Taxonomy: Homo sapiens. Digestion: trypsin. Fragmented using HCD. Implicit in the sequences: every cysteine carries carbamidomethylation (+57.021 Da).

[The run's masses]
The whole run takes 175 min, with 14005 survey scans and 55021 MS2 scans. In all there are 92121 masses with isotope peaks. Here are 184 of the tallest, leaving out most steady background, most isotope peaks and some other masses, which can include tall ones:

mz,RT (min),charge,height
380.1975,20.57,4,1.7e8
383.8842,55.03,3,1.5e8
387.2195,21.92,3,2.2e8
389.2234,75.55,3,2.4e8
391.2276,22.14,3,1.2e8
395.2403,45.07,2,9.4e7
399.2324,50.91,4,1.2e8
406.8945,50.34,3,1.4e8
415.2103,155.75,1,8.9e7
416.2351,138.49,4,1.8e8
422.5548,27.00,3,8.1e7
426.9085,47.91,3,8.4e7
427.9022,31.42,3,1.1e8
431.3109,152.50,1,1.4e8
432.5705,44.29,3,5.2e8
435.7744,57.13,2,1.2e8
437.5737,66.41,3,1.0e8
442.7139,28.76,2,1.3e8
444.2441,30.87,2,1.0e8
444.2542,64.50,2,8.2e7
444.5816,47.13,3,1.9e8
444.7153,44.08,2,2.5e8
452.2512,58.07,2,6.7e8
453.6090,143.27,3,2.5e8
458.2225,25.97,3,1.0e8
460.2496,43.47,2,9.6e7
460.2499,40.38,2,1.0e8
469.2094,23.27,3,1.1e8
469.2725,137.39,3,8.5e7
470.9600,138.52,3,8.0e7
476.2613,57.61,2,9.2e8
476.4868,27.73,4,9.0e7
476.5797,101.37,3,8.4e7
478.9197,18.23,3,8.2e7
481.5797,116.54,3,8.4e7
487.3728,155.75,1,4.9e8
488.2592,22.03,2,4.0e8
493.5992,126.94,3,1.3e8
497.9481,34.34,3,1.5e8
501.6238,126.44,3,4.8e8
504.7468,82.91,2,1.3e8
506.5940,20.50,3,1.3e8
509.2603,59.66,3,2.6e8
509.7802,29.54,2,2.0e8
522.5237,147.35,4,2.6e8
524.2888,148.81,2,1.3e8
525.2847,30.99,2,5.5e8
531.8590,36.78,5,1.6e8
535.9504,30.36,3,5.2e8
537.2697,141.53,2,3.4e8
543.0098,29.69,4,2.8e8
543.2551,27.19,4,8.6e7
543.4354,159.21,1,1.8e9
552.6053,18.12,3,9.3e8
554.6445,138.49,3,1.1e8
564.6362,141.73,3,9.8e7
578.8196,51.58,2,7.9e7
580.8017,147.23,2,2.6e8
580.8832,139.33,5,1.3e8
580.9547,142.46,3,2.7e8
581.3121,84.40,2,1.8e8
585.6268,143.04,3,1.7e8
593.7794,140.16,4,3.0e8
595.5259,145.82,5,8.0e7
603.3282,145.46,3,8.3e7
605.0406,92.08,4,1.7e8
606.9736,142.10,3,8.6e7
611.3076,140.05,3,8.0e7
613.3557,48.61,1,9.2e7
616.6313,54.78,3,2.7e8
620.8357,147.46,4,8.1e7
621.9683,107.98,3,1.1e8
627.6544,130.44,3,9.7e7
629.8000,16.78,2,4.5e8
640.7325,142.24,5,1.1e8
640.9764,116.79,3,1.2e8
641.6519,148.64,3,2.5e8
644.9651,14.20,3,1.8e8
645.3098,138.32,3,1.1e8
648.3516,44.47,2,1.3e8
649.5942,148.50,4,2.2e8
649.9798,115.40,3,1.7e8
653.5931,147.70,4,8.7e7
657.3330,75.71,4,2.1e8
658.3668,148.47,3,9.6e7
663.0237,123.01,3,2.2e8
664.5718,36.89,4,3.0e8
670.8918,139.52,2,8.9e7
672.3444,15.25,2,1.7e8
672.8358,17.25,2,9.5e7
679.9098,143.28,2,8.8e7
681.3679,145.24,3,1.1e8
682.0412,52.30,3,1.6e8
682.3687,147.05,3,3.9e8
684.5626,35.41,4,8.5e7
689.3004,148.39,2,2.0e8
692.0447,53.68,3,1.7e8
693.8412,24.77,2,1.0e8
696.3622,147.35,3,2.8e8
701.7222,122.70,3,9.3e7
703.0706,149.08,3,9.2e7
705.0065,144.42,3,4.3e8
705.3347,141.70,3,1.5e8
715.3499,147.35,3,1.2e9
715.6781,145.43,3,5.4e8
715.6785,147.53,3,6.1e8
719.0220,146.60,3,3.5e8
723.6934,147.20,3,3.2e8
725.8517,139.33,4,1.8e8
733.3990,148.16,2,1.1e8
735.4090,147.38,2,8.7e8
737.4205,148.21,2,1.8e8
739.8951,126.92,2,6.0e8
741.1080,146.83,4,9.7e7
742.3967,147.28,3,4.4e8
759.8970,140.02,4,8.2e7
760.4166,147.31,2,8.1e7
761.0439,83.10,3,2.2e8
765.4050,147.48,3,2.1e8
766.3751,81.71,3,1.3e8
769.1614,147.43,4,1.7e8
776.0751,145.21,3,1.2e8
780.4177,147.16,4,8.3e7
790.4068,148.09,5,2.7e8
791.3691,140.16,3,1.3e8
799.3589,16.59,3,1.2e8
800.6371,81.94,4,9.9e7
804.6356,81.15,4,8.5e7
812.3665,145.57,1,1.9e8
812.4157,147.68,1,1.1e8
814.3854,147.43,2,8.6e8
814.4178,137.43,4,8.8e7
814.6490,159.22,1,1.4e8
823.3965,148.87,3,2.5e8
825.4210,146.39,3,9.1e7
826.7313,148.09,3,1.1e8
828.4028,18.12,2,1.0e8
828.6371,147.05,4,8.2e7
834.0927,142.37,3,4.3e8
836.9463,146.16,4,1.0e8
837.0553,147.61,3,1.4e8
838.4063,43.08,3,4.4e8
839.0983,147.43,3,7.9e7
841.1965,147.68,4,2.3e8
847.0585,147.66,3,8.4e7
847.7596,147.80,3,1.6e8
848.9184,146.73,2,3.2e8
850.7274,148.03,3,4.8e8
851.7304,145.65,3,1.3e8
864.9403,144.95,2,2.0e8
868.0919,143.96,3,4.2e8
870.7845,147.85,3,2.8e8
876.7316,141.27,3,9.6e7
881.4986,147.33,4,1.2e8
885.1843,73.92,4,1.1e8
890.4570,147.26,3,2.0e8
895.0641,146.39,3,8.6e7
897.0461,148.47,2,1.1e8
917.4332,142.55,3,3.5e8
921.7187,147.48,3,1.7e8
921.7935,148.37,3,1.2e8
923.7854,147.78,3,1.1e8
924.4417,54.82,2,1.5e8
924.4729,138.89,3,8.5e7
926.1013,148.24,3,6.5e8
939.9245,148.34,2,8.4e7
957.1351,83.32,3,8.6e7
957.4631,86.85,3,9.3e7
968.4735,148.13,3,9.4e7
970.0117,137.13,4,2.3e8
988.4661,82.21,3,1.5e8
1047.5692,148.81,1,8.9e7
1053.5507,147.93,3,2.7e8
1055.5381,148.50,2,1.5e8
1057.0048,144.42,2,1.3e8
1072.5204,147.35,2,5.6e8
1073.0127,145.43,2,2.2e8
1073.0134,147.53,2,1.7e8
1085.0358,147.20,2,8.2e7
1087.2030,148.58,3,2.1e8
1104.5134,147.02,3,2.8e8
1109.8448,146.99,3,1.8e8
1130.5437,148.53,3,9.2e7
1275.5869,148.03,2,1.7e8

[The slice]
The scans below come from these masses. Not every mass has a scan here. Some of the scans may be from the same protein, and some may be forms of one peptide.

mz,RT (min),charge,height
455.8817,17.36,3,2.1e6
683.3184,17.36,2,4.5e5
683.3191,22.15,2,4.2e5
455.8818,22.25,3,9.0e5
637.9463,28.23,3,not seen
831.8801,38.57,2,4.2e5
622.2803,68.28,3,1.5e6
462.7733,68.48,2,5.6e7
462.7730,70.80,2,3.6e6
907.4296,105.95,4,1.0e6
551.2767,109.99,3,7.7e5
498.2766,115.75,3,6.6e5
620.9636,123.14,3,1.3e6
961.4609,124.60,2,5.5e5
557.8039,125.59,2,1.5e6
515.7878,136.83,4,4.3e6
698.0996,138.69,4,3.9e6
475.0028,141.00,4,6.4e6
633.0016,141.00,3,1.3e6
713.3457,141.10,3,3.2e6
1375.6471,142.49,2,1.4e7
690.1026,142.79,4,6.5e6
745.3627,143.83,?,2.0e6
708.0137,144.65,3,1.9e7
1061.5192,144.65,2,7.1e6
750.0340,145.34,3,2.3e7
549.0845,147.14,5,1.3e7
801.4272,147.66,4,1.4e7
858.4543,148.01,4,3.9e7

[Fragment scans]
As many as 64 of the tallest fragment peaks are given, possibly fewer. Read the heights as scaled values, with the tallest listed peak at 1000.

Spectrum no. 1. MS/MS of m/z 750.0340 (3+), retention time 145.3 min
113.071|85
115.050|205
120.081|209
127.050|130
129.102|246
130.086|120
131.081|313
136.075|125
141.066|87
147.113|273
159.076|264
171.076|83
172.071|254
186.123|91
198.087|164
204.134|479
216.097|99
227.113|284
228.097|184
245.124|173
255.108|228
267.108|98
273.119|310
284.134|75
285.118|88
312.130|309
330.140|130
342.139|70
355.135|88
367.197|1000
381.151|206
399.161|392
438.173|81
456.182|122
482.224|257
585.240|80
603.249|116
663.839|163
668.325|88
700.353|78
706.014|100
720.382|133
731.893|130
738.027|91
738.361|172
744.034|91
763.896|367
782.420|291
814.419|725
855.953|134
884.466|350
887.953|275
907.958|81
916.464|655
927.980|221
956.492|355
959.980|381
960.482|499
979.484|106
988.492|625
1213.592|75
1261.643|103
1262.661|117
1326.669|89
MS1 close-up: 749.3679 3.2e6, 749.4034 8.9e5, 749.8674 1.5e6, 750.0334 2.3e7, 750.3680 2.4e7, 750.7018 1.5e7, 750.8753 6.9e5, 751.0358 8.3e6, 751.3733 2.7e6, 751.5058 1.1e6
Candidate sequences:
  GGGTGSGFTSLLM(ox)ERLSVDYGK (prob. 99%)
Explained peaks: y1 = 147.113, y2 = 204.134, y3 = 367.197, y4 = 482.224, y6 = 668.325, y10 = 1213.592, y11 = 1326.669, y11^2+ = 663.839, y12^2+ = 720.382, y13^2+ = 763.896, y14^2+ = 814.419, y15^2+ = 887.953, y16^2+ = 916.464, y17^2+ = 959.980, y18^2+ = 988.492, b2 = 115.050, b3 = 172.071, b4 = 273.119, b5 = 330.140, y1-H2O = 129.102, y1-NH3 = 130.086, y2-H2O = 186.123, y13-CH4SO^2+ = 731.893, y14-CH4SO^2+ = 782.420, y15-CH4SO^2+ = 855.953, y16-CH4SO^2+ = 884.466, y16-NH3^2+ = 907.958, y17-CH4SO^2+ = 927.980, y18-CH4SO^2+ = 956.492, y18-H2O^2+ = 979.484, b4-H2O = 255.108, b5-H2O = 312.130, b6-H2O = 399.161, b7-H2O = 456.182, b8-H2O = 603.249, a4 = 245.124, precursor-H2O^3+ = 744.034, internal-GT-CO = 131.081, internal-GT-H2O = 141.066, internal-GT = 159.076, internal-GGT-H2O = 198.087, internal-GGT = 216.097, imm F = 120.081, imm Y = 136.075, y17^2+ isotope = 960.482

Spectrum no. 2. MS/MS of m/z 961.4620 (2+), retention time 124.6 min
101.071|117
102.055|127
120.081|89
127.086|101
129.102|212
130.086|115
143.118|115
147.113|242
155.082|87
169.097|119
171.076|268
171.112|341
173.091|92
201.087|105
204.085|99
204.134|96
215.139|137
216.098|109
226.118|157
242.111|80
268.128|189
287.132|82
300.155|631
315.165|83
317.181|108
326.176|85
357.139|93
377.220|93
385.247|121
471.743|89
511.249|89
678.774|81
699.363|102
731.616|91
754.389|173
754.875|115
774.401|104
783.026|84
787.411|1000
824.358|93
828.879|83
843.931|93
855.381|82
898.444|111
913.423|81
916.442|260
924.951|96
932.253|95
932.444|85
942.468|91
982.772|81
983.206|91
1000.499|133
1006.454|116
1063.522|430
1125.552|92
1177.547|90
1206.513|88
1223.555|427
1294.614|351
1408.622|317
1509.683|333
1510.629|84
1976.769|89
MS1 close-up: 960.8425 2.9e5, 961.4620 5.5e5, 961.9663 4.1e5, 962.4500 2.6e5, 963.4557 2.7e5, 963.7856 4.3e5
Candidate sequences:
  VAEITNACFEPANQMVK (prob. 99%)
Explained peaks: y1 = 147.113, y3 = 377.220, y7 = 787.411, y8 = 916.442, y9 = 1063.522, y10 = 1223.555, y12 = 1408.622, y13 = 1509.683, b2 = 171.112, b3 = 300.155, b7 = 699.363, b9 = 1006.454, y1-H2O = 129.102, y1-NH3 = 130.086, y8-H2O = 898.444, y10-NH3 = 1206.513, a2 = 143.118, internal-PA = 169.097, internal-AE-CO = 173.091, internal-AE = 201.087, internal-IT = 215.139, internal-TN = 216.098, internal-TNA = 287.132, imm Q = 101.071, imm E = 102.055, imm F = 120.081

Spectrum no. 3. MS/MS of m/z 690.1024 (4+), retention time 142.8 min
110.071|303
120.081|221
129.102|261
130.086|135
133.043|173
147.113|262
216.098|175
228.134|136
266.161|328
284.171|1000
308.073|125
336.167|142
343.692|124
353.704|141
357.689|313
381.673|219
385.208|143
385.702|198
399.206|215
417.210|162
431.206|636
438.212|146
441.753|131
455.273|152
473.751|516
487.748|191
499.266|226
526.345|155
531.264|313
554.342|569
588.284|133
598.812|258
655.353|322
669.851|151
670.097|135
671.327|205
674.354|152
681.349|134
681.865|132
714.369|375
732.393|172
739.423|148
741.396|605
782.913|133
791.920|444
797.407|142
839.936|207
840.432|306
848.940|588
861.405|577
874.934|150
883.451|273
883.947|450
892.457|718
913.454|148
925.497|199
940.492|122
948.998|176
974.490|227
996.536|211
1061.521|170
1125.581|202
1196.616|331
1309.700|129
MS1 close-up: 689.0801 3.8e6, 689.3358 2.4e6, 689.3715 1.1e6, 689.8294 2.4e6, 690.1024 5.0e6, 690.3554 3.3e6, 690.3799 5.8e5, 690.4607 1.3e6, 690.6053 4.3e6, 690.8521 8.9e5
Candidate sequences:
  VQRAVCM(ox)LSNTTAIAEAWARLDHK (prob. 99%)
Explained peaks: y1 = 147.113, y2 = 284.171, y6 = 739.423, y7 = 925.497, y8 = 996.536, y9 = 1125.581, y10 = 1196.616, y10^2+ = 598.812, y11 = 1309.700, y11^2+ = 655.353, y13^2+ = 741.396, y14^2+ = 791.920, y15^2+ = 848.940, y16^2+ = 892.457, y17^2+ = 948.998, b2 = 228.134, b4 = 455.273, b5 = 554.342, b6 = 714.369, b6^2+ = 357.689, b7 = 861.405, b7^2+ = 431.206, b8 = 974.490, b8^2+ = 487.748, b9 = 1061.521, b9^2+ = 531.264, b10^2+ = 588.284, y1-H2O = 129.102, y1-NH3 = 130.086, y2-H2O = 266.161, y12-H2O^2+ = 681.865, y13-H2O^2+ = 732.393, y14-H2O^2+ = 782.913, y15-H2O^2+ = 839.936, y15-NH3^2+ = 840.432, y16-H2O^2+ = 883.451, y16-NH3^2+ = 883.947, y17-NH3^2+ = 940.492, b7-CH4SO = 797.407, a5 = 526.345, internal-NT = 216.098, internal-CM(ox) = 308.073, internal-AIAE = 385.208, imm H = 110.071, imm C(cam) = 133.043

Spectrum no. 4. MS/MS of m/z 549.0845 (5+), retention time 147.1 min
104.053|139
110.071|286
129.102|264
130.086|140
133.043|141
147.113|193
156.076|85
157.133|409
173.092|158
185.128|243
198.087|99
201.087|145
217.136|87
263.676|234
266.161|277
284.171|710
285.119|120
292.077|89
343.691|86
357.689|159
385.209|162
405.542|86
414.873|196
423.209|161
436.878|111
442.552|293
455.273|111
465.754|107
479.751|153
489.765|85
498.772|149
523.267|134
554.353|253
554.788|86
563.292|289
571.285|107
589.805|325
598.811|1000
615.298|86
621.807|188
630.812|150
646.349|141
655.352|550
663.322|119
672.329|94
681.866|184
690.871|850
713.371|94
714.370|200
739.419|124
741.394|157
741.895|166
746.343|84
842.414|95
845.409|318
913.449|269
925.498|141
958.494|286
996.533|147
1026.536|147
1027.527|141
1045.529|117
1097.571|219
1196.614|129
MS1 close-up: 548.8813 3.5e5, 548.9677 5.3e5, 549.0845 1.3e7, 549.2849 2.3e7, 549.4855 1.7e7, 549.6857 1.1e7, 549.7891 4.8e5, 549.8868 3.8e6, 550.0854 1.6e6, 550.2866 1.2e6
Relative to scan 3, the neutral mass is about 15.99 Da lighter. Recurring here: that scan's y2, y6, y7, y8, y10, y10^2+, y11^2+ and y13^2+. Shifted by that mass, divided by the ion's charge: that scan's b7 to 845.409, b7^2+ to 423.209, b8 to 958.494, b8^2+ to 479.751, b9 to 1045.529.
Candidate sequences:
  VQRAVCMLSNTTAIAEAWARLDHK (prob. 99%)
Explained peaks: y1 = 147.113, y2 = 284.171, y6 = 739.419, y7 = 925.498, y8 = 996.533, y8^2+ = 498.772, y9^2+ = 563.292, y10 = 1196.614, y10^2+ = 598.811, y11^2+ = 655.352, y12^2+ = 690.871, y13^2+ = 741.394, b4 = 455.273, b6 = 714.370, b6^2+ = 357.689, b7 = 845.409, b7^2+ = 423.209, b8 = 958.494, b8^2+ = 479.751, b9 = 1045.529, b9^2+ = 523.267, b11^2+ = 630.812, y1-H2O = 129.102, y1-NH3 = 130.086, y2-H2O = 266.161, y8-H2O^2+ = 489.765, y10-H2O^2+ = 589.805, y11-H2O^2+ = 646.349, y12-H2O^2+ = 681.866, b10-H2O^2+ = 571.285, b11-H2O^2+ = 621.807, b12-H2O^2+ = 672.329, internal-AI-CO = 157.133, internal-TA = 173.092, internal-AI = 185.128, internal-AE = 201.087, internal-CM = 292.077, internal-AIAE = 385.209, imm M = 104.053, imm H = 110.071, imm C(cam) = 133.043, y13^2+ isotope = 741.895

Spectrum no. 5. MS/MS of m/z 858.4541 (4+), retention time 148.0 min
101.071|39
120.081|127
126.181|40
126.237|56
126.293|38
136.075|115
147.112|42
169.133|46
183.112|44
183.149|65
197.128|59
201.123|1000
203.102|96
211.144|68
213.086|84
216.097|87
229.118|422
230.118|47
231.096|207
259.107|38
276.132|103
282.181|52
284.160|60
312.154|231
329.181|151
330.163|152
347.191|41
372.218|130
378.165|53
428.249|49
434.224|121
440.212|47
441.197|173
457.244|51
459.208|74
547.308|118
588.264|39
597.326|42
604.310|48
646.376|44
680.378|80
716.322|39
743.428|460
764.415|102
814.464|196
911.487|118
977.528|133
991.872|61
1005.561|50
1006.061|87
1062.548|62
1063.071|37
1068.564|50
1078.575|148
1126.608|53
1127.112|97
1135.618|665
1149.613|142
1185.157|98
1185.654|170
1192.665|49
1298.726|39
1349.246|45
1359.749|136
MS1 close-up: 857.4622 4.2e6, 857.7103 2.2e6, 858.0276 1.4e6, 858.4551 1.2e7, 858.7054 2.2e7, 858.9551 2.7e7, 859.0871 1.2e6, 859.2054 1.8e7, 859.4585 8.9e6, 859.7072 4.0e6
Candidate sequences:
  DLTEFQTNLVPYPRIHFPLATYAPVISAEK (prob. 99%)
Explained peaks: y1 = 147.112, y3 = 347.191, y4 = 434.224, y5 = 547.308, y6 = 646.376, y7 = 743.428, y7^2+ = 372.218, y8 = 814.464, y9 = 977.528, y10 = 1078.575, y11 = 1149.613, y13 = 1359.749, y13^2+ = 680.378, y18^2+ = 1005.561, y20^2+ = 1135.618, y21^2+ = 1185.157, y23^2+ = 1298.726, y24^2+ = 1349.246, b2 = 229.118, b3 = 330.163, b4 = 459.208, y3-H2O = 329.181, y20-H2O^2+ = 1126.608, y20-NH3^2+ = 1127.112, b3-H2O = 312.154, b4-H2O = 441.197, b5-H2O = 588.264, b6-H2O = 716.322, a2 = 201.123, internal-VP-CO = 169.133, internal-PL-CO = 183.149, internal-VP = 197.128, internal-TE-CO = 203.102, internal-PL = 211.144, internal-TE-H2O = 213.086, internal-TN = 216.097, internal-TE = 231.096, internal-FQ = 276.132, internal-PLA = 282.181, internal-TEF = 378.165, internal-TNLV = 428.249, internal-VPYP = 457.244, internal-PVISAE = 597.326, internal-PYPRIH = 764.415, imm Q = 101.071, imm F = 120.081, imm Y = 136.075, y18^2+ isotope = 1006.061, y21^2+ isotope = 1185.654

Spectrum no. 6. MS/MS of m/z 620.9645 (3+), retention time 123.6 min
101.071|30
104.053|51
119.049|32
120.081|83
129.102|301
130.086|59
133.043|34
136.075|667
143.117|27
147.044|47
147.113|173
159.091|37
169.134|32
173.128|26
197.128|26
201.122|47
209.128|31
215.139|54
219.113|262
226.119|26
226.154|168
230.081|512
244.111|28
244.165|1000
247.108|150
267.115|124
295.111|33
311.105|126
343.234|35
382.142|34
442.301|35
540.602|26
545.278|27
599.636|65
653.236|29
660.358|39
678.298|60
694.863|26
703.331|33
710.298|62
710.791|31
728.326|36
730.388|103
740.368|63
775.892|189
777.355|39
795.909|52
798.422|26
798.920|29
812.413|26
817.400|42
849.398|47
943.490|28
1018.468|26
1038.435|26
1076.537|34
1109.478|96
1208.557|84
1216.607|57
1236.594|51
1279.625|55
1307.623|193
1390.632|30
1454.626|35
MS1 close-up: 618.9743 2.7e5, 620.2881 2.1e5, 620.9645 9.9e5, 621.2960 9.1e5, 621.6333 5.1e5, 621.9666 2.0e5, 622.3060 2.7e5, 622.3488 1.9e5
Candidate sequences:
  YM(ox)ACCLLYRGDVVPK (prob. 99%)
Explained peaks: y1 = 147.113, y2 = 244.165, y3 = 343.234, y4 = 442.301, y11^2+ = 660.358, y12^2+ = 740.368, y13^2+ = 775.892, b2 = 311.105, b3 = 382.142, b11^2+ = 710.298, y1-H2O = 129.102, y1-NH3 = 130.086, y2-H2O = 226.154, b2-CH4SO = 247.108, internal-VP-CO = 169.134, internal-VP = 197.128, imm M = 104.053, imm C(cam) = 133.043, imm Y = 136.075

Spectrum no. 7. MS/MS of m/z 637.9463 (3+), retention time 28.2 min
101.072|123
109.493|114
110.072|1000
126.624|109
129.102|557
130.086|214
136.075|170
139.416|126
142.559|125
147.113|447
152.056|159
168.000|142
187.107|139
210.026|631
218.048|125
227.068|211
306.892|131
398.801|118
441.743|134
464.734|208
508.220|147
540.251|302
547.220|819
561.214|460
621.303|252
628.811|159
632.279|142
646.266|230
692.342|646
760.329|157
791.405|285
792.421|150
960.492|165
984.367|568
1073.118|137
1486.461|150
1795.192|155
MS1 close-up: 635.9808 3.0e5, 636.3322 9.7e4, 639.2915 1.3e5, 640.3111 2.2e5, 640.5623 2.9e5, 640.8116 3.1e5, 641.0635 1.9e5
Candidate sequences:
  CYRCGETGHVAINCSK (prob. 90%)
Explained peaks: y1 = 147.113, y4 = 508.220, y5 = 621.303, y6 = 692.342, y7 = 791.405, y8^2+ = 464.734, b8 = 984.367, b9^2+ = 561.214, b11^2+ = 646.266, y1-H2O = 129.102, y1-NH3 = 130.086, precursor-NH3^3+ = 632.279, imm H = 110.072, imm Y = 136.075

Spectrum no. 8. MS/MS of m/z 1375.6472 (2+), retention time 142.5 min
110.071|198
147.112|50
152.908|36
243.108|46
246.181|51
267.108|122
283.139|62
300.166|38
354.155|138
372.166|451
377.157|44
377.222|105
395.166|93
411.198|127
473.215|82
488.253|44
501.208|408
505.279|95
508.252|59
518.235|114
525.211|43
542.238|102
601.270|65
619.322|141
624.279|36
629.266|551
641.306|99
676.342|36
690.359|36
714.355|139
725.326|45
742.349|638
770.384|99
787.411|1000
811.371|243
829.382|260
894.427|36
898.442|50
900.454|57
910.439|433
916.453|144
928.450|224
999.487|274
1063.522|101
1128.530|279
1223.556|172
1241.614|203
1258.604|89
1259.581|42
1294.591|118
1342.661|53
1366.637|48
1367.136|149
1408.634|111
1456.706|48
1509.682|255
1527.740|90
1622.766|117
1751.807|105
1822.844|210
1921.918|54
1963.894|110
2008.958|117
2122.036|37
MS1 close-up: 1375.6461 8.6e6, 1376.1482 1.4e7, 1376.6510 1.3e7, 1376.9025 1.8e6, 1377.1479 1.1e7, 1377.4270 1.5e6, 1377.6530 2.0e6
Against scan 2, this peptide measures about 828.37 Da heavier. The peaks in common include that scan's y1, y3, y7, y8, y9, y10, y12 and y13. Moved by the same mass: scan 2's b2 to 999.487 (b9 here), b3 to 1128.530 (b10 here), b7 to 1527.740 (b14 here).
Candidate sequences:
  AYHEQLSVAEITNACFEPANQMVK (prob. 99%)
Explained peaks: y1 = 147.112, y2 = 246.181, y3 = 377.222, y4 = 505.279, y5 = 619.322, y6 = 690.359, y7 = 787.411, y8 = 916.453, y9 = 1063.522, y10 = 1223.556, y11 = 1294.591, y12 = 1408.634, y13 = 1509.682, y14 = 1622.766, y15 = 1751.807, y16 = 1822.844, y17 = 1921.918, y18 = 2008.958, y19 = 2122.036, y22^2+ = 1258.604, b3 = 372.166, b4 = 501.208, b5 = 629.266, b6 = 742.349, b7 = 829.382, b8 = 928.450, b9 = 999.487, b10 = 1128.530, b11 = 1241.614, b12 = 1342.661, b13 = 1456.706, b14 = 1527.740, b17 = 1963.894, y4-NH3 = 488.253, y7-NH3 = 770.384, y8-H2O = 898.442, b3-H2O = 354.155, b6-NH3 = 725.326, b7-H2O = 811.371, b8-H2O = 910.439, a4 = 473.215, a5 = 601.270, a6 = 714.355, a8 = 900.454, precursor-H2O^2+ = 1366.637, precursor-NH3^2+ = 1367.136, internal-NQ = 243.108, internal-HE = 267.108, internal-PAN = 283.139, internal-HEQ-H2O = 377.157, internal-HEQ = 395.166, internal-PANQ = 411.198, internal-HEQL = 508.252, internal-PANQM = 542.238, internal-PANQMV = 641.306, imm H = 110.071

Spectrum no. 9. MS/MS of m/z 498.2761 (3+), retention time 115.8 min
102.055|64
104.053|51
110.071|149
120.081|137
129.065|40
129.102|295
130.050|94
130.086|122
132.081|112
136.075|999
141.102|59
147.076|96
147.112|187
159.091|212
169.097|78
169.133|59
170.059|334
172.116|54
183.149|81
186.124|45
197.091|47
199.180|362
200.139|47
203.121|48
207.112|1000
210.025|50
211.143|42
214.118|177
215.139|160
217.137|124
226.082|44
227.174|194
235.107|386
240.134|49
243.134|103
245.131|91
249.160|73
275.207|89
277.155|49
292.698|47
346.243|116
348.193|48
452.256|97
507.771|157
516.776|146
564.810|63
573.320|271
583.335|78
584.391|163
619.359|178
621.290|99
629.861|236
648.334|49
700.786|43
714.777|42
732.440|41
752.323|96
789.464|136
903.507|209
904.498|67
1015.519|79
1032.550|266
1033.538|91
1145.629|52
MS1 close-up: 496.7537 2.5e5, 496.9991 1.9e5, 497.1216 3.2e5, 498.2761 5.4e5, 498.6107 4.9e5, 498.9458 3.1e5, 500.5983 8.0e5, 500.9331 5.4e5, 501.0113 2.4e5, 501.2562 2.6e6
Candidate sequences:
  AYLLENGICIAKK (prob. 99%)
Explained peaks: y1 = 147.112, y2 = 275.207, y3 = 346.243, y5 = 619.359, y6 = 732.440, y7 = 789.464, y8 = 903.507, y8^2+ = 452.256, y9 = 1032.550, y9^2+ = 516.776, y10 = 1145.629, y10^2+ = 573.320, y11^2+ = 629.861, b2 = 235.107, b3 = 348.193, y1-H2O = 129.102, y1-NH3 = 130.086, y9-NH3 = 1015.519, y9-H2O^2+ = 507.771, y10-NH3^2+ = 564.810, a2 = 207.112, internal-LL-CO = 199.180, internal-AK = 200.139, internal-LE-CO = 215.139, internal-LL = 227.174, internal-LE = 243.134, internal-YL-CO = 249.160, internal-YL = 277.155, imm E = 102.055, imm Y = 136.075

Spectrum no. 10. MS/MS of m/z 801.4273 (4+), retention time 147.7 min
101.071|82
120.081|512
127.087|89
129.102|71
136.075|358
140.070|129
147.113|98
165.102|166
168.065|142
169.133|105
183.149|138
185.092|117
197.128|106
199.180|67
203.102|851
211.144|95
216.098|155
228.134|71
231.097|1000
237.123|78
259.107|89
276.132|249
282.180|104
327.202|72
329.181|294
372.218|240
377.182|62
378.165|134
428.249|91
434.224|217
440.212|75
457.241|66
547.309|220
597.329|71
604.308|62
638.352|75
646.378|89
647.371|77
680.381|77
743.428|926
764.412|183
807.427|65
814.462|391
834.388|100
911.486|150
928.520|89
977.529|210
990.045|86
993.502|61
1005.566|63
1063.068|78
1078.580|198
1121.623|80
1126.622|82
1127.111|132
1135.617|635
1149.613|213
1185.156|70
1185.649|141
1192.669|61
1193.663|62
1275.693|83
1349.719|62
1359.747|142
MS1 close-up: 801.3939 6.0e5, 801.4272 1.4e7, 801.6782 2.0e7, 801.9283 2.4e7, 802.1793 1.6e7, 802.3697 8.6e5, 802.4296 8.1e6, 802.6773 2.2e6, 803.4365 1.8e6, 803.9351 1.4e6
Compared with scan 5, this peptide measures about 228.11 Da lighter. The peaks in common include that scan's y9, y10, y11, y13, y13^2+, y18^2+, y20^2+ and y21^2+. Moved by the same mass: that scan's b4 to 231.097 (b2 here).
Candidate sequences:
  TEFQTNLVPYPRIHFPLATYAPVISAEK (prob. 99%)
Explained peaks: y1 = 147.113, y4 = 434.224, y5 = 547.309, y6 = 646.378, y7 = 743.428, y7^2+ = 372.218, y8 = 814.462, y9 = 977.529, y10 = 1078.580, y11 = 1149.613, y13 = 1359.747, y13^2+ = 680.381, y17^3+ = 638.352, y18^2+ = 1005.566, y20^2+ = 1135.617, y21^2+ = 1185.156, b2 = 231.097, b3 = 378.165, b7 = 834.388, b18^2+ = 1063.068, y1-H2O = 129.102, y3-H2O = 329.181, y20-H2O^2+ = 1126.622, y20-NH3^2+ = 1127.111, a2 = 203.102, internal-VP-CO = 169.133, internal-PL-CO = 183.149, internal-VP = 197.128, internal-PL = 211.144, internal-TN = 216.098, internal-NL = 228.134, internal-FQ = 276.132, internal-PLA = 282.180, internal-NLV = 327.202, internal-FQT = 377.182, internal-TNLV = 428.249, internal-QTNL = 457.241, imm Q = 101.071, imm F = 120.081, imm Y = 136.075, y21^2+ isotope = 1185.649

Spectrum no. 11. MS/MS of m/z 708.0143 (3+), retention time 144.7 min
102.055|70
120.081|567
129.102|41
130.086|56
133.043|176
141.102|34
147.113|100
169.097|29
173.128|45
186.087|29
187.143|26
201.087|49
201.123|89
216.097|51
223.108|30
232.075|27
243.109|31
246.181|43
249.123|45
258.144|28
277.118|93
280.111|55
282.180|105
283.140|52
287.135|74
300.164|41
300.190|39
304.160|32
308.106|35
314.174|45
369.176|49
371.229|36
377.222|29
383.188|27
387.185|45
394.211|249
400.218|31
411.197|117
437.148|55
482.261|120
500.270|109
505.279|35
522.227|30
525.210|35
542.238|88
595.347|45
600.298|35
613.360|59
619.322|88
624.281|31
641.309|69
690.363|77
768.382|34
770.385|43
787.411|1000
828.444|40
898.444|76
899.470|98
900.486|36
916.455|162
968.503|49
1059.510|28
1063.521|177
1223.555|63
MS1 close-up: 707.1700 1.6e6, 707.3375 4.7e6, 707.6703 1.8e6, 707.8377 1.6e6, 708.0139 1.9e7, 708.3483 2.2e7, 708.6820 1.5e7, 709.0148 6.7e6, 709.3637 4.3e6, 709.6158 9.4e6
Against scan 2, this peptide measures about 200.11 Da heavier. The peaks in common include scan 2's y1, y3, y7, y8, y9 and y10. Shifted by that mass: that scan's b2 to 371.229 (b4 here), b3 to 500.270 (b5 here).
Candidate sequences:
  LSVAEITNACFEPANQMVK (prob. 99%)
Explained peaks: y1 = 147.113, y2 = 246.181, y3 = 377.222, y4 = 505.279, y5 = 619.322, y6 = 690.363, y7 = 787.411, y7^2+ = 394.211, y8 = 916.455, y9 = 1063.521, y10 = 1223.555, y17^3+ = 641.309, b2 = 201.123, b3 = 300.190, b4 = 371.229, b5 = 500.270, b6 = 613.360, b8 = 828.444, b10 = 1059.510, y1-H2O = 129.102, y1-NH3 = 130.086, y7-NH3 = 770.385, y8-H2O = 898.444, b3-H2O = 282.180, b5-H2O = 482.261, b6-H2O = 595.347, a2 = 173.128, internal-PA-CO = 141.102, internal-PA = 169.097, internal-NA = 186.087, internal-AE = 201.087, internal-TN = 216.097, internal-AC = 232.075, internal-NQ = 243.109, internal-FE-CO = 249.123, internal-SVA = 258.144, internal-FE = 277.118, internal-CF-CO = 280.111, internal-PAN = 283.140, internal-TNA = 287.135, internal-CF = 308.106, internal-SVAE = 387.185, internal-ITNA = 400.218, internal-PANQ = 411.197, internal-CFE = 437.148, internal-PANQM = 542.238, imm E = 102.055, imm F = 120.081, imm C(cam) = 133.043

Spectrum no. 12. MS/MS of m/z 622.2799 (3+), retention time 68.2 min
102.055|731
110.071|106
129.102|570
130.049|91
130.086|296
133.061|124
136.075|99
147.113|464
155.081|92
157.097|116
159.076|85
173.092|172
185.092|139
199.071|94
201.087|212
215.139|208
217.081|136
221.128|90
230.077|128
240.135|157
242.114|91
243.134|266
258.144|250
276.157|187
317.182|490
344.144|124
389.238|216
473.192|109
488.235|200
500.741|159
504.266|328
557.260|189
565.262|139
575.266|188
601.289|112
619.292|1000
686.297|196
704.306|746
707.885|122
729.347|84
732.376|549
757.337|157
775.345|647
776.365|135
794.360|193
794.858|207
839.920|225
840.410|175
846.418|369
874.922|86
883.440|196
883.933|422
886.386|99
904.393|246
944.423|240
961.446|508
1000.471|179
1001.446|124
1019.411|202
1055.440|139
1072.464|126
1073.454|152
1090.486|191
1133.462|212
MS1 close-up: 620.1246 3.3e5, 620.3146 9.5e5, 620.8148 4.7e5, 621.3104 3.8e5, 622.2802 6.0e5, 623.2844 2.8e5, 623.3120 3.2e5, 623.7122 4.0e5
Candidate sequences:
  KETESEAEDNLDDLEK (prob. 99%)
Explained peaks: y1 = 147.113, y2 = 276.157, y3 = 389.238, y4 = 504.266, y5 = 619.292, y6 = 732.376, y7 = 846.418, y8 = 961.446, y9 = 1090.486, b2 = 258.144, b4 = 488.235, b5 = 575.266, b6 = 704.306, b7 = 775.345, b8 = 904.393, b9 = 1019.411, b10 = 1133.462, y1-H2O = 129.102, y1-NH3 = 130.086, y8-NH3 = 944.423, y9-NH3 = 1073.454, b2-H2O = 240.135, b5-H2O = 557.260, b6-H2O = 686.297, b6-NH3^2+ = 344.144, b7-H2O = 757.337, internal-EA-CO = 173.092, internal-ES-H2O = 199.071, internal-EA = 201.087, internal-LE-CO = 215.139, internal-ES = 217.081, internal-DN = 230.077, internal-LE = 243.134, imm E = 102.055

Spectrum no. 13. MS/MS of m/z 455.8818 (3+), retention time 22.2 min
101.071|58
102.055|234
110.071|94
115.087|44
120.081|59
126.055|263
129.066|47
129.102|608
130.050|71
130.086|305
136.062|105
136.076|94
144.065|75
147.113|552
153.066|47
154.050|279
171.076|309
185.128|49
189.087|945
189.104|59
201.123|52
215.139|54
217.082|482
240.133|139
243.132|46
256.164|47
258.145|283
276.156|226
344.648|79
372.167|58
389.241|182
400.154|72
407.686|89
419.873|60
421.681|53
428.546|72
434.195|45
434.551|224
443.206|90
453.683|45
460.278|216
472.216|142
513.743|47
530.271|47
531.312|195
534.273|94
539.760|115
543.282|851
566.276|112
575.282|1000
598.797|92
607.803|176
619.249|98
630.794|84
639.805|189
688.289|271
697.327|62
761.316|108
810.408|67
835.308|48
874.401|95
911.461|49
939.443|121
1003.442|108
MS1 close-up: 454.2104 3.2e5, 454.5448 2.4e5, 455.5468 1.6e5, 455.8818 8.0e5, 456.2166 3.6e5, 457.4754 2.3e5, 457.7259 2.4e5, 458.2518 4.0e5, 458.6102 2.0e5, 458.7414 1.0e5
Candidate sequences:
  SEAREDM(ox)AALEK (prob. 99%)
Explained peaks: y1 = 147.113, y2 = 276.156, y3 = 389.241, y4 = 460.278, y5 = 531.312, y9^2+ = 539.760, y10^2+ = 575.282, y11^2+ = 639.805, b2 = 217.082, b6 = 688.289, b6^2+ = 344.648, b8^2+ = 453.683, y1-H2O = 129.102, y1-NH3 = 130.086, y2-H2O = 258.145, y10-CH4SO^2+ = 543.282, y10-H2O^2+ = 566.276, y11-CH4SO^2+ = 607.803, y11-H2O^2+ = 630.794, a2 = 189.087, precursor-CH4SO^3+ = 434.551, internal-AL = 185.128, internal-LE-CO = 215.139, internal-LE = 243.132, internal-AAL = 256.164, internal-ARED = 472.216, imm E = 102.055

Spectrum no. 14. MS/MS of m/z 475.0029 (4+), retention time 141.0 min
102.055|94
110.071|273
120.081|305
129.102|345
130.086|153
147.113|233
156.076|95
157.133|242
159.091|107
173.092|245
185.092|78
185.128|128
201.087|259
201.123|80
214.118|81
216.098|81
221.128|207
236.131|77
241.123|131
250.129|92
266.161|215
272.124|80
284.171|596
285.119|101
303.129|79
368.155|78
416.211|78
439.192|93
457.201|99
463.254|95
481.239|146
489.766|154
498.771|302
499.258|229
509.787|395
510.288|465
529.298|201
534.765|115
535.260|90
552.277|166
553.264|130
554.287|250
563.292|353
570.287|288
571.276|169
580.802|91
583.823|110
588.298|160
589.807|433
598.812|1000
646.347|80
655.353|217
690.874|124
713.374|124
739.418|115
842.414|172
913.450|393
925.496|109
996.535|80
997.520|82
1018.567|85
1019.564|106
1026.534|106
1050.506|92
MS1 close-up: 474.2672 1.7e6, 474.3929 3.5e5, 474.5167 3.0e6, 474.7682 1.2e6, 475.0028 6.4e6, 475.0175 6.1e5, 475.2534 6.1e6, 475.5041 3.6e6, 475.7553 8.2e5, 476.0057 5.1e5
Compared with scan 4, this peptide measures about 844.40 Da lighter. The peaks in common include scan 4's y6, y7, y8, y8^2+, y9^2+, y10^2+, y11^2+ and y12^2+. Moved by the same mass: that scan's b9 to 201.123 (b2 here).
Candidate sequences:
  LSNTTAIAEAWARLDHK (prob. 99%)
Explained peaks: y1 = 147.113, y2 = 284.171, y6 = 739.418, y7 = 925.496, y7^2+ = 463.254, y8 = 996.535, y8^2+ = 498.771, y9^2+ = 563.292, y10^2+ = 598.812, y11^2+ = 655.353, y12^2+ = 690.874, b2 = 201.123, b4 = 416.211, b6 = 588.298, y1-H2O = 129.102, y1-NH3 = 130.086, y2-H2O = 266.161, y8-H2O^2+ = 489.766, y9-H2O^2+ = 554.287, y10-H2O^2+ = 589.807, y11-H2O^2+ = 646.347, b6-H2O = 570.287, b6-NH3 = 571.276, internal-AI-CO = 157.133, internal-TA = 173.092, internal-AI = 185.128, internal-AE = 201.087, internal-NT = 216.098, internal-AEA = 272.124, internal-SNT-H2O = 285.119, internal-SNT = 303.129, imm E = 102.055, imm H = 110.071, imm W = 159.091

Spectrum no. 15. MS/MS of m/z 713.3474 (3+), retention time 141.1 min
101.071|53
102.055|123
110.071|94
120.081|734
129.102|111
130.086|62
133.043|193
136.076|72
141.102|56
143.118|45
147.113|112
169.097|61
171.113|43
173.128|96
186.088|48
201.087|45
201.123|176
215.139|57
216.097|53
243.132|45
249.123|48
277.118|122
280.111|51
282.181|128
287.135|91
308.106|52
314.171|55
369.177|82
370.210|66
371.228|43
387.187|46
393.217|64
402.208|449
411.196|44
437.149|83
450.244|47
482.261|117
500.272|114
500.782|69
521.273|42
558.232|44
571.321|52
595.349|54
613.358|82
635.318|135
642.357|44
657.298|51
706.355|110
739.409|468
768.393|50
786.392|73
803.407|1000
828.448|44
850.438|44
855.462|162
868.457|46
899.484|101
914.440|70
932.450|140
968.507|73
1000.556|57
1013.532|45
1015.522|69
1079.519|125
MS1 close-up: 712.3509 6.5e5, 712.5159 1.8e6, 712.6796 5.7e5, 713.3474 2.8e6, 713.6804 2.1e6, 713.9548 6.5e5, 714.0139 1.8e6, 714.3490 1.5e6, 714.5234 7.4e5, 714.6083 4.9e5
Compared with scan 11, the neutral mass is about 16.00 Da heavier. Recurring here: scan 11's b2, b4, b5, b6, b8 and y1. Moved by the same mass: scan 11's y3 to 393.217, y4 to 521.273, y5 to 635.318, y6 to 706.355, y7 to 803.407.
Candidate sequences:
  LSVAEITNACFEPANQM(ox)VK (prob. 99%)
Explained peaks: y1 = 147.113, y3 = 393.217, y4 = 521.273, y5 = 635.318, y6 = 706.355, y7 = 803.407, y7^2+ = 402.208, y8 = 932.450, y9 = 1079.519, b2 = 201.123, b4 = 371.228, b5 = 500.272, b6 = 613.358, b8 = 828.448, b9 = 899.484, y1-H2O = 129.102, y1-NH3 = 130.086, y5-CH4SO = 571.321, y6-CH4SO = 642.357, y7-CH4SO = 739.409, y7-CH4SO^2+ = 370.210, y8-CH4SO = 868.457, y8-H2O = 914.440, y9-CH4SO = 1015.522, b3-H2O = 282.181, b5-H2O = 482.261, b6-H2O = 595.349, a2 = 173.128, internal-PA-CO = 141.102, internal-VA-CO = 143.118, internal-PA = 169.097, internal-VA = 171.113, internal-NA = 186.088, internal-AE = 201.087, internal-IT = 215.139, internal-TN = 216.097, internal-EI = 243.132, internal-FE-CO = 249.123, internal-FE = 277.118, internal-CF-CO = 280.111, internal-TNA = 287.135, internal-CF = 308.106, internal-AEI = 314.171, internal-SVAE = 387.187, internal-PANQ = 411.196, internal-CFE = 437.149, internal-PANQM(ox) = 558.232, internal-PANQM(ox)V = 657.298, imm Q = 101.071, imm E = 102.055, imm F = 120.081, imm C(cam) = 133.043

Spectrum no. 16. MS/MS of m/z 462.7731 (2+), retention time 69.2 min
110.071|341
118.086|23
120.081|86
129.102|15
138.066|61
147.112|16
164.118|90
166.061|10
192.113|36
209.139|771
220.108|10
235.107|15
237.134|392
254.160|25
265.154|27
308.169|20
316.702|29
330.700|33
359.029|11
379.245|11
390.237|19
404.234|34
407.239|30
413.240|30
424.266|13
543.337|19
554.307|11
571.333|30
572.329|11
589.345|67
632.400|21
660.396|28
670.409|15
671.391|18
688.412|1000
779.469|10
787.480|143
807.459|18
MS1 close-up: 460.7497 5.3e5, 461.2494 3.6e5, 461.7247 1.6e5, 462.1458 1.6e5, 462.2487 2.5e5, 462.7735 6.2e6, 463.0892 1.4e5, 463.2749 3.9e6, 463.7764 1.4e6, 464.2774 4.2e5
Candidate sequences:
  HVPRAVFV (prob. 90%)
Explained peaks: y1 = 118.086, y2 = 265.154, y6 = 688.412, y7 = 787.480, b2 = 237.134, b6 = 660.396, b6^2+ = 330.700, b7 = 807.459, b7^2+ = 404.234, y6-NH3 = 671.391, a2 = 209.139, a6 = 632.400, a7 = 779.469, internal-PR = 254.160, internal-VPRA = 424.266, internal-PRAVF = 571.333, imm H = 110.071, imm F = 120.081

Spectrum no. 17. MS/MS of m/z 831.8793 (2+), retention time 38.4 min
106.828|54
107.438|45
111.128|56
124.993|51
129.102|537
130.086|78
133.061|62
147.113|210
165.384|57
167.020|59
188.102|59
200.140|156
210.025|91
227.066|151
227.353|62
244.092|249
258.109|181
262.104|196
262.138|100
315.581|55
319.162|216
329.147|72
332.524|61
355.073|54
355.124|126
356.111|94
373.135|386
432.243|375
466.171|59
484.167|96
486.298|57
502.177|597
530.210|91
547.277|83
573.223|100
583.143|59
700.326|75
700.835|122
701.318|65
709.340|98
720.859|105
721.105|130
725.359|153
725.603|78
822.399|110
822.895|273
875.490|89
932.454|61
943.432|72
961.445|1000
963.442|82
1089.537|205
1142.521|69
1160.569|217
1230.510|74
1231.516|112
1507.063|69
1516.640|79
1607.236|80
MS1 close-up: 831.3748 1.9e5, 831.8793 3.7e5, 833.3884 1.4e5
Candidate sequences:
  (carb)-SDQEAKPSTEDLGDK (prob. 80%)
  none of these (prob. 20%)
Explained peaks: y1 = 147.113, y2 = 262.138, y3 = 319.162, y4 = 432.243, y5 = 547.277, y9 = 961.445, y10 = 1089.537, y11 = 1160.569, y13^2+ = 709.340, b11 = 1231.516, b13^2+ = 701.318, b14 = 1516.640, y1-H2O = 129.102, y1-NH3 = 130.086, y9-H2O = 943.432, y13-H2O^2+ = 700.326, y13-NH3^2+ = 700.835, internal-QEA = 329.147, internal-DQE-H2O = 355.124, internal-DQE = 373.135, internal-PSTED = 530.210

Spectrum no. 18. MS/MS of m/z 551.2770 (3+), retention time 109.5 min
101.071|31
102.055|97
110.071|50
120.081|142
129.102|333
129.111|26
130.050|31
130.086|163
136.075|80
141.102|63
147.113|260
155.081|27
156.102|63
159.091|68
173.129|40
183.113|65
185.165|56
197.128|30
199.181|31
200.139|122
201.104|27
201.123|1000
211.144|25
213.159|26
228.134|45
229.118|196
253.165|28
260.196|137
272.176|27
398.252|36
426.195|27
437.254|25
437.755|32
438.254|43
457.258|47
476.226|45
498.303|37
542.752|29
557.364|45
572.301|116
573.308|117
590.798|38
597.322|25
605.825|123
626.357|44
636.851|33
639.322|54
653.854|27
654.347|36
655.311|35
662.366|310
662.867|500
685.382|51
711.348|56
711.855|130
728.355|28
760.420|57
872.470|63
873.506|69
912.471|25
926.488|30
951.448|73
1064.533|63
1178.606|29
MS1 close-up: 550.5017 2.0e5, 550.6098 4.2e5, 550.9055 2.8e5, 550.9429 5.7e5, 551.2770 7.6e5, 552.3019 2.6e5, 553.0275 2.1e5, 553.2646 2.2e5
Candidate sequences:
  GTSALSALLEM(ox)EASQK (prob. 60%)
  none of these (prob. 40%)
Explained peaks: y1 = 147.113, y8 = 951.448, y8^2+ = 476.226, y9 = 1064.533, y1-H2O = 129.102, y1-NH3 = 130.086, imm Q = 101.071, imm E = 102.055

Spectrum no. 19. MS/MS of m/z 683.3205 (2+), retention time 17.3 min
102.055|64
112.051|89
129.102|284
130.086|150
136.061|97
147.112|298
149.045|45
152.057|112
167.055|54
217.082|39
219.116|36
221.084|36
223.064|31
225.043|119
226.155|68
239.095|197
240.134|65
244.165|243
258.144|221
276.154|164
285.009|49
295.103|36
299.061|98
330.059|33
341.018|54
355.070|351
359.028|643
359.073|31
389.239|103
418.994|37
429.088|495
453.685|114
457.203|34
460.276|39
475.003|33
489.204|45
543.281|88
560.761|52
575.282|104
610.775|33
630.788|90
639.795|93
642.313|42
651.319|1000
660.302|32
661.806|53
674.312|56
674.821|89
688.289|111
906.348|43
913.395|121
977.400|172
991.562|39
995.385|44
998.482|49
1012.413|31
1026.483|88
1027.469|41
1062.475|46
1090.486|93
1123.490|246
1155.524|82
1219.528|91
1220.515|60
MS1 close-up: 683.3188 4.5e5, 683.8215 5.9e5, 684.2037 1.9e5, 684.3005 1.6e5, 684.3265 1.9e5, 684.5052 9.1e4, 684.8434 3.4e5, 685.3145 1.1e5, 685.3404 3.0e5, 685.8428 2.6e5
The same neutral mass as scan 13, in a different charge state, but 5 min earlier. The peaks in common include scan 13's b2, b6, b8^2+, y1, y2, y3, y4 and y10^2+.
Candidate sequences:
  SEAREDM(ox)AALEK (prob. 99%)
Explained peaks: y1 = 147.112, y2 = 276.154, y3 = 389.239, y4 = 460.276, y10^2+ = 575.282, b2 = 217.082, b6 = 688.289, b8^2+ = 453.685, b9 = 977.400, b9^2+ = 489.204, b10 = 1090.486, b11 = 1219.528, y1-H2O = 129.102, y1-NH3 = 130.086, y2-H2O = 258.144, y10-CH4SO^2+ = 543.281, b9-CH4SO = 913.395, b10-CH4SO = 1026.483, b11-CH4SO = 1155.524, precursor-CH4SO^2+ = 651.319, precursor-H2O^2+ = 674.312, imm E = 102.055

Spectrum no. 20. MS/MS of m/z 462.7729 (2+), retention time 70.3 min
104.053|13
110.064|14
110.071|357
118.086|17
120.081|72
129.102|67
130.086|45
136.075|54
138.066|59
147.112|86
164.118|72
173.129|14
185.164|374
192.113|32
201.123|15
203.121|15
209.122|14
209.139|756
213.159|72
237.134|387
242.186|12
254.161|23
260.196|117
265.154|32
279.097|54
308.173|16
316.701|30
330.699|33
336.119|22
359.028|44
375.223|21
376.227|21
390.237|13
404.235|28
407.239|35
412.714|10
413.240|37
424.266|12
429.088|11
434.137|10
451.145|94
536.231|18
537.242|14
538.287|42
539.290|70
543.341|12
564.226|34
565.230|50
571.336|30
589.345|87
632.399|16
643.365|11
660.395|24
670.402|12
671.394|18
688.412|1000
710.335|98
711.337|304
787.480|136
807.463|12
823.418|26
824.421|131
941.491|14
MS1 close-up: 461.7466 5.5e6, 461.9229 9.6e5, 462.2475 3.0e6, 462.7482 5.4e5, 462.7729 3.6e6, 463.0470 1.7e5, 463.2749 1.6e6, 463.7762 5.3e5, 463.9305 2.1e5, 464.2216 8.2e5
The same precursor as scan 16. Recurring here: scan 16's b6, b6^2+, b7, b7^2+, y1, y2, y6 and y7.
Candidate sequences:
  HVPRAVFV (prob. 85%)
  none of these (prob. 15%)
Explained peaks: y1 = 118.086, y2 = 265.154, y6 = 688.412, y7 = 787.480, b2 = 237.134, b6 = 660.395, b6^2+ = 330.699, b7 = 807.463, b7^2+ = 404.235, y6-NH3 = 671.394, b6-NH3 = 643.365, a2 = 209.139, a6 = 632.399, internal-PR = 254.161, internal-VPRA = 424.266, internal-PRAVF = 571.336, imm H = 110.071, imm F = 120.081

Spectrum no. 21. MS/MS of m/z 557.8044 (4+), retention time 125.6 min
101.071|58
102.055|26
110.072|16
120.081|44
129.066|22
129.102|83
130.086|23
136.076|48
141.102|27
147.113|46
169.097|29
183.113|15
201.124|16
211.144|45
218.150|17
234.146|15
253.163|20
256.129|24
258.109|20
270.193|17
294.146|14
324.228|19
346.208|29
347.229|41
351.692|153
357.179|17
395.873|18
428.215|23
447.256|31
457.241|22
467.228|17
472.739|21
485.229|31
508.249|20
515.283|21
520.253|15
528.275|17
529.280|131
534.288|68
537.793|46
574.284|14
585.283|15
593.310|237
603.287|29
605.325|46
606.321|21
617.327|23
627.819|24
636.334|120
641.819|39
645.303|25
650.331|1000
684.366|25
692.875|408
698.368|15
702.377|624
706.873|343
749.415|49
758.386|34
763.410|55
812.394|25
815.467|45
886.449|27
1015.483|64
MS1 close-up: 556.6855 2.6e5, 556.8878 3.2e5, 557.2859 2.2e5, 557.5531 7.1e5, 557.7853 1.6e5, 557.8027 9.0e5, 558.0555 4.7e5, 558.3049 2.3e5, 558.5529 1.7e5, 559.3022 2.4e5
Candidate sequences:
  VPKPEPIPEPKEPSPEKNSK selected as M+1 (prob. 85%)
  none of these (prob. 15%)
Explained peaks: y1 = 147.113, y2 = 234.146, y5 = 605.325, y6 = 702.377, y6^2+ = 351.692, y8 = 886.449, y9^2+ = 508.249, y12^3+ = 457.241, b14^2+ = 763.410, y1-H2O = 129.102, y1-NH3 = 130.086, y6-H2O = 684.366, b5-NH3 = 534.288, internal-PKEPSP = 636.334, imm E = 102.055

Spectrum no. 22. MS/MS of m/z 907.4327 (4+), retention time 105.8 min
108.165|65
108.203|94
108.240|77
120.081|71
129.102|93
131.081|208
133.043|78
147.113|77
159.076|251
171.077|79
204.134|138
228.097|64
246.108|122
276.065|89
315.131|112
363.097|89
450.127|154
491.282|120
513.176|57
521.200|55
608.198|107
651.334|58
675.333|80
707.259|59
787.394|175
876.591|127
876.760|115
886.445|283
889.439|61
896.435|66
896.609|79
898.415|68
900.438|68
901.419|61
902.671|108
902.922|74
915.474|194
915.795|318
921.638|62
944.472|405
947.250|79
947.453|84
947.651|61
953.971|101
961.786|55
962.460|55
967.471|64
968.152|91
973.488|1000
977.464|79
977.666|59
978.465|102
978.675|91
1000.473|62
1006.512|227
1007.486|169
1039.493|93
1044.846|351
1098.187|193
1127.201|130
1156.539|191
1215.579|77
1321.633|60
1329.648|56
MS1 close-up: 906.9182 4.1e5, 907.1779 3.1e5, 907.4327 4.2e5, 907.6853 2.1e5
Candidate sequences:
  SASSCDVSSSPSLPSRTLPTEEVRSQASDDSSLGK selected as M+2 (prob. 90%)
Explained peaks: y1 = 147.113, y2 = 204.134, y5 = 491.282, y13^2+ = 675.333, y22^3+ = 787.394, y25^3+ = 886.445, y27^3+ = 944.472, y28^3+ = 973.488, y29^3+ = 1006.512, y30^3+ = 1044.846, y31^3+ = 1098.187, y32^3+ = 1127.201, b2 = 159.076, b3 = 246.108, b6 = 608.198, b7 = 707.259, y1-H2O = 129.102, b3-H2O = 228.097, b4-H2O = 315.131, b18-H2O^2+ = 901.419, b20-H2O^2+ = 1000.473, a2 = 131.081, precursor-NH3^4+ = 902.671, internal-CD = 276.065, internal-SCD = 363.097, internal-SSCD = 450.127, imm C(cam) = 133.043, precursor-NH3^4+ isotope = 902.922

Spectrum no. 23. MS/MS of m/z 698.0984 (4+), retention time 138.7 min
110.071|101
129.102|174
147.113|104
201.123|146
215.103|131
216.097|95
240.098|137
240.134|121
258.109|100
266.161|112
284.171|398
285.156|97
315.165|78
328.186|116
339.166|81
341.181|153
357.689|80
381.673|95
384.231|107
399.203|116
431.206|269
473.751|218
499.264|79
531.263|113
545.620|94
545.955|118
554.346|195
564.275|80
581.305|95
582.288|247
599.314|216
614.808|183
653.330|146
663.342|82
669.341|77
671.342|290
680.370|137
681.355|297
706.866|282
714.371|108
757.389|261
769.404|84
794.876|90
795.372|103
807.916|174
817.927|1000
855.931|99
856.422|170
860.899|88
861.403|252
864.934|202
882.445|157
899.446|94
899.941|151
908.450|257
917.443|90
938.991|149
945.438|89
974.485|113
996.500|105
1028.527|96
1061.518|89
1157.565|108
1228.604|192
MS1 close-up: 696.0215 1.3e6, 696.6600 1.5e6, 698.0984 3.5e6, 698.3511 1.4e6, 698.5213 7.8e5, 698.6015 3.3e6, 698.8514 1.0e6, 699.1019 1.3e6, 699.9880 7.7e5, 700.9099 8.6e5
Relative to scan 3, the neutral mass is about 31.98 Da heavier. The peaks in common include that scan's b6^2+, b7, b7^2+, b8, b9, b9^2+, y1 and y2. Shifted by that mass, divided by the ion's charge: scan 3's y8 to 1028.527, y9 to 1157.565, y10 to 1228.604, y10^2+ to 614.808, y11^2+ to 671.342.
Candidate sequences:
  VQRAVCM(ox)LSNTTAIAEAW(diox)ARLDHK (prob. 80%)
  none of these (prob. 20%)
Explained peaks: y1 = 147.113, y2 = 284.171, y3 = 399.203, y8 = 1028.527, y9 = 1157.565, y10 = 1228.604, y10^2+ = 614.808, y11^2+ = 671.342, y12^2+ = 706.866, y13^2+ = 757.389, y14^2+ = 807.916, y15^2+ = 864.934, y16^2+ = 908.450, b3 = 384.231, b5 = 554.346, b6 = 714.371, b6^2+ = 357.689, b7 = 861.403, b7^2+ = 431.206, b8 = 974.485, b9 = 1061.518, b9^2+ = 531.263, y1-H2O = 129.102, y2-H2O = 266.161, y15-H2O^2+ = 855.931, y15-NH3^2+ = 856.422, y16-H2O^2+ = 899.446, y16-NH3^2+ = 899.941, internal-LS = 201.123, internal-NT = 216.097, internal-LSN = 315.165, imm H = 110.071

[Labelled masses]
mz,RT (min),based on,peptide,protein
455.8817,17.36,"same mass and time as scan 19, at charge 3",SEAREDM(ox)AALEK,TUBA1A (or a close relative)
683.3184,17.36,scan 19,SEAREDM(ox)AALEK,TUBA1A (or a close relative)
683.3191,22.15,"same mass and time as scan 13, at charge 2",SEAREDM(ox)AALEK,TUBA1A (or a close relative)
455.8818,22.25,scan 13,SEAREDM(ox)AALEK,TUBA1A (or a close relative)
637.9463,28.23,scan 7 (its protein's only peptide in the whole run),CYRCGETGHVAINCSK,CNBP (rests on one peptide)
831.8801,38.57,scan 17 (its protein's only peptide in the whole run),(carb)-SDQEAKPSTEDLGDK (uncertain),"SUMO1, if the peptide is right (rests on one peptide)"
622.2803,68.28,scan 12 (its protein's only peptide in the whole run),KETESEAEDNLDDLEK,SRRM1 (rests on one peptide)
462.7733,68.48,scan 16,HVPRAVFV,TUBA1A (or a close relative)
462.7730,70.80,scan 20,HVPRAVFV,TUBA1A (or a close relative)
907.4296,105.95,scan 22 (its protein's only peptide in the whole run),SASSCDVSSSPSLPSRTLPTEEVRSQASDDSSLGK selected as M+2,DEPDC5 (rests on one peptide)
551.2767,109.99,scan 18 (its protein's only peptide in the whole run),GTSALSALLEM(ox)EASQK (uncertain),"DEPDC5, if the peptide is right (rests on one peptide)"
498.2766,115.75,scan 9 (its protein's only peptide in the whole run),AYLLENGICIAKK,RIMS4 (rests on one peptide)
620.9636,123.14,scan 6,YM(ox)ACCLLYRGDVVPK,TUBA1A (or a close relative)
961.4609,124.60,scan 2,VAEITNACFEPANQMVK,TUBA1A (or a close relative)
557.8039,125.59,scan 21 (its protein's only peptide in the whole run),VPKPEPIPEPKEPSPEKNSK selected as M+1,SRRM1 (rests on one peptide)
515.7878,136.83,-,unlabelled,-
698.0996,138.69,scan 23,VQRAVCM(ox)LSNTTAIAEAW(diox)ARLDHK (uncertain),"TUBA1A (or a close relative), if the peptide is right"
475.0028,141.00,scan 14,LSNTTAIAEAWARLDHK,TUBA1A (or a close relative)
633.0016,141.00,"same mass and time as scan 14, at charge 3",LSNTTAIAEAWARLDHK,TUBA1A (or a close relative)
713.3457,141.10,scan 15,LSVAEITNACFEPANQM(ox)VK,TUBA1A (or a close relative)
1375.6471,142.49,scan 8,AYHEQLSVAEITNACFEPANQMVK,TUBA1A (or a close relative)
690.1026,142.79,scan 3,VQRAVCM(ox)LSNTTAIAEAWARLDHK,TUBA1A (or a close relative)
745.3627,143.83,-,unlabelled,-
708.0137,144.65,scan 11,LSVAEITNACFEPANQMVK,TUBA1A (or a close relative)
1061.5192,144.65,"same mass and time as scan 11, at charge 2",LSVAEITNACFEPANQMVK,TUBA1A (or a close relative)
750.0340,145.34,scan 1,GGGTGSGFTSLLM(ox)ERLSVDYGK,TUBA1A (or a close relative)
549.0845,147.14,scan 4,VQRAVCMLSNTTAIAEAWARLDHK,TUBA1A (or a close relative)
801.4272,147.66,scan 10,TEFQTNLVPYPRIHFPLATYAPVISAEK,TUBA1A (or a close relative)
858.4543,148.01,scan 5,DLTEFQTNLVPYPRIHFPLATYAPVISAEK,TUBA1A (or a close relative)

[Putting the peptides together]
- Scans 1, 2, 3, 4, 5, 6, 8, 10, 11, 13, 14, 15, 16, 19 and 20: 11 peptides of Tubulin alpha-1A chain (TUBA1A, Q71U36). These scans cover residues 61-68, 142-163, 251-304, 312-326, 371-394 and 419-430 of its 451 residues. Each could also come from a close relative. Scan 23 may belong here too.
- Scans 12 and 21: 2 peptides of Serine/arginine repetitive matrix protein 1 (SRRM1, Q8IYB3). These scans cover residues 247-266 and 870-885 of its 904 residues.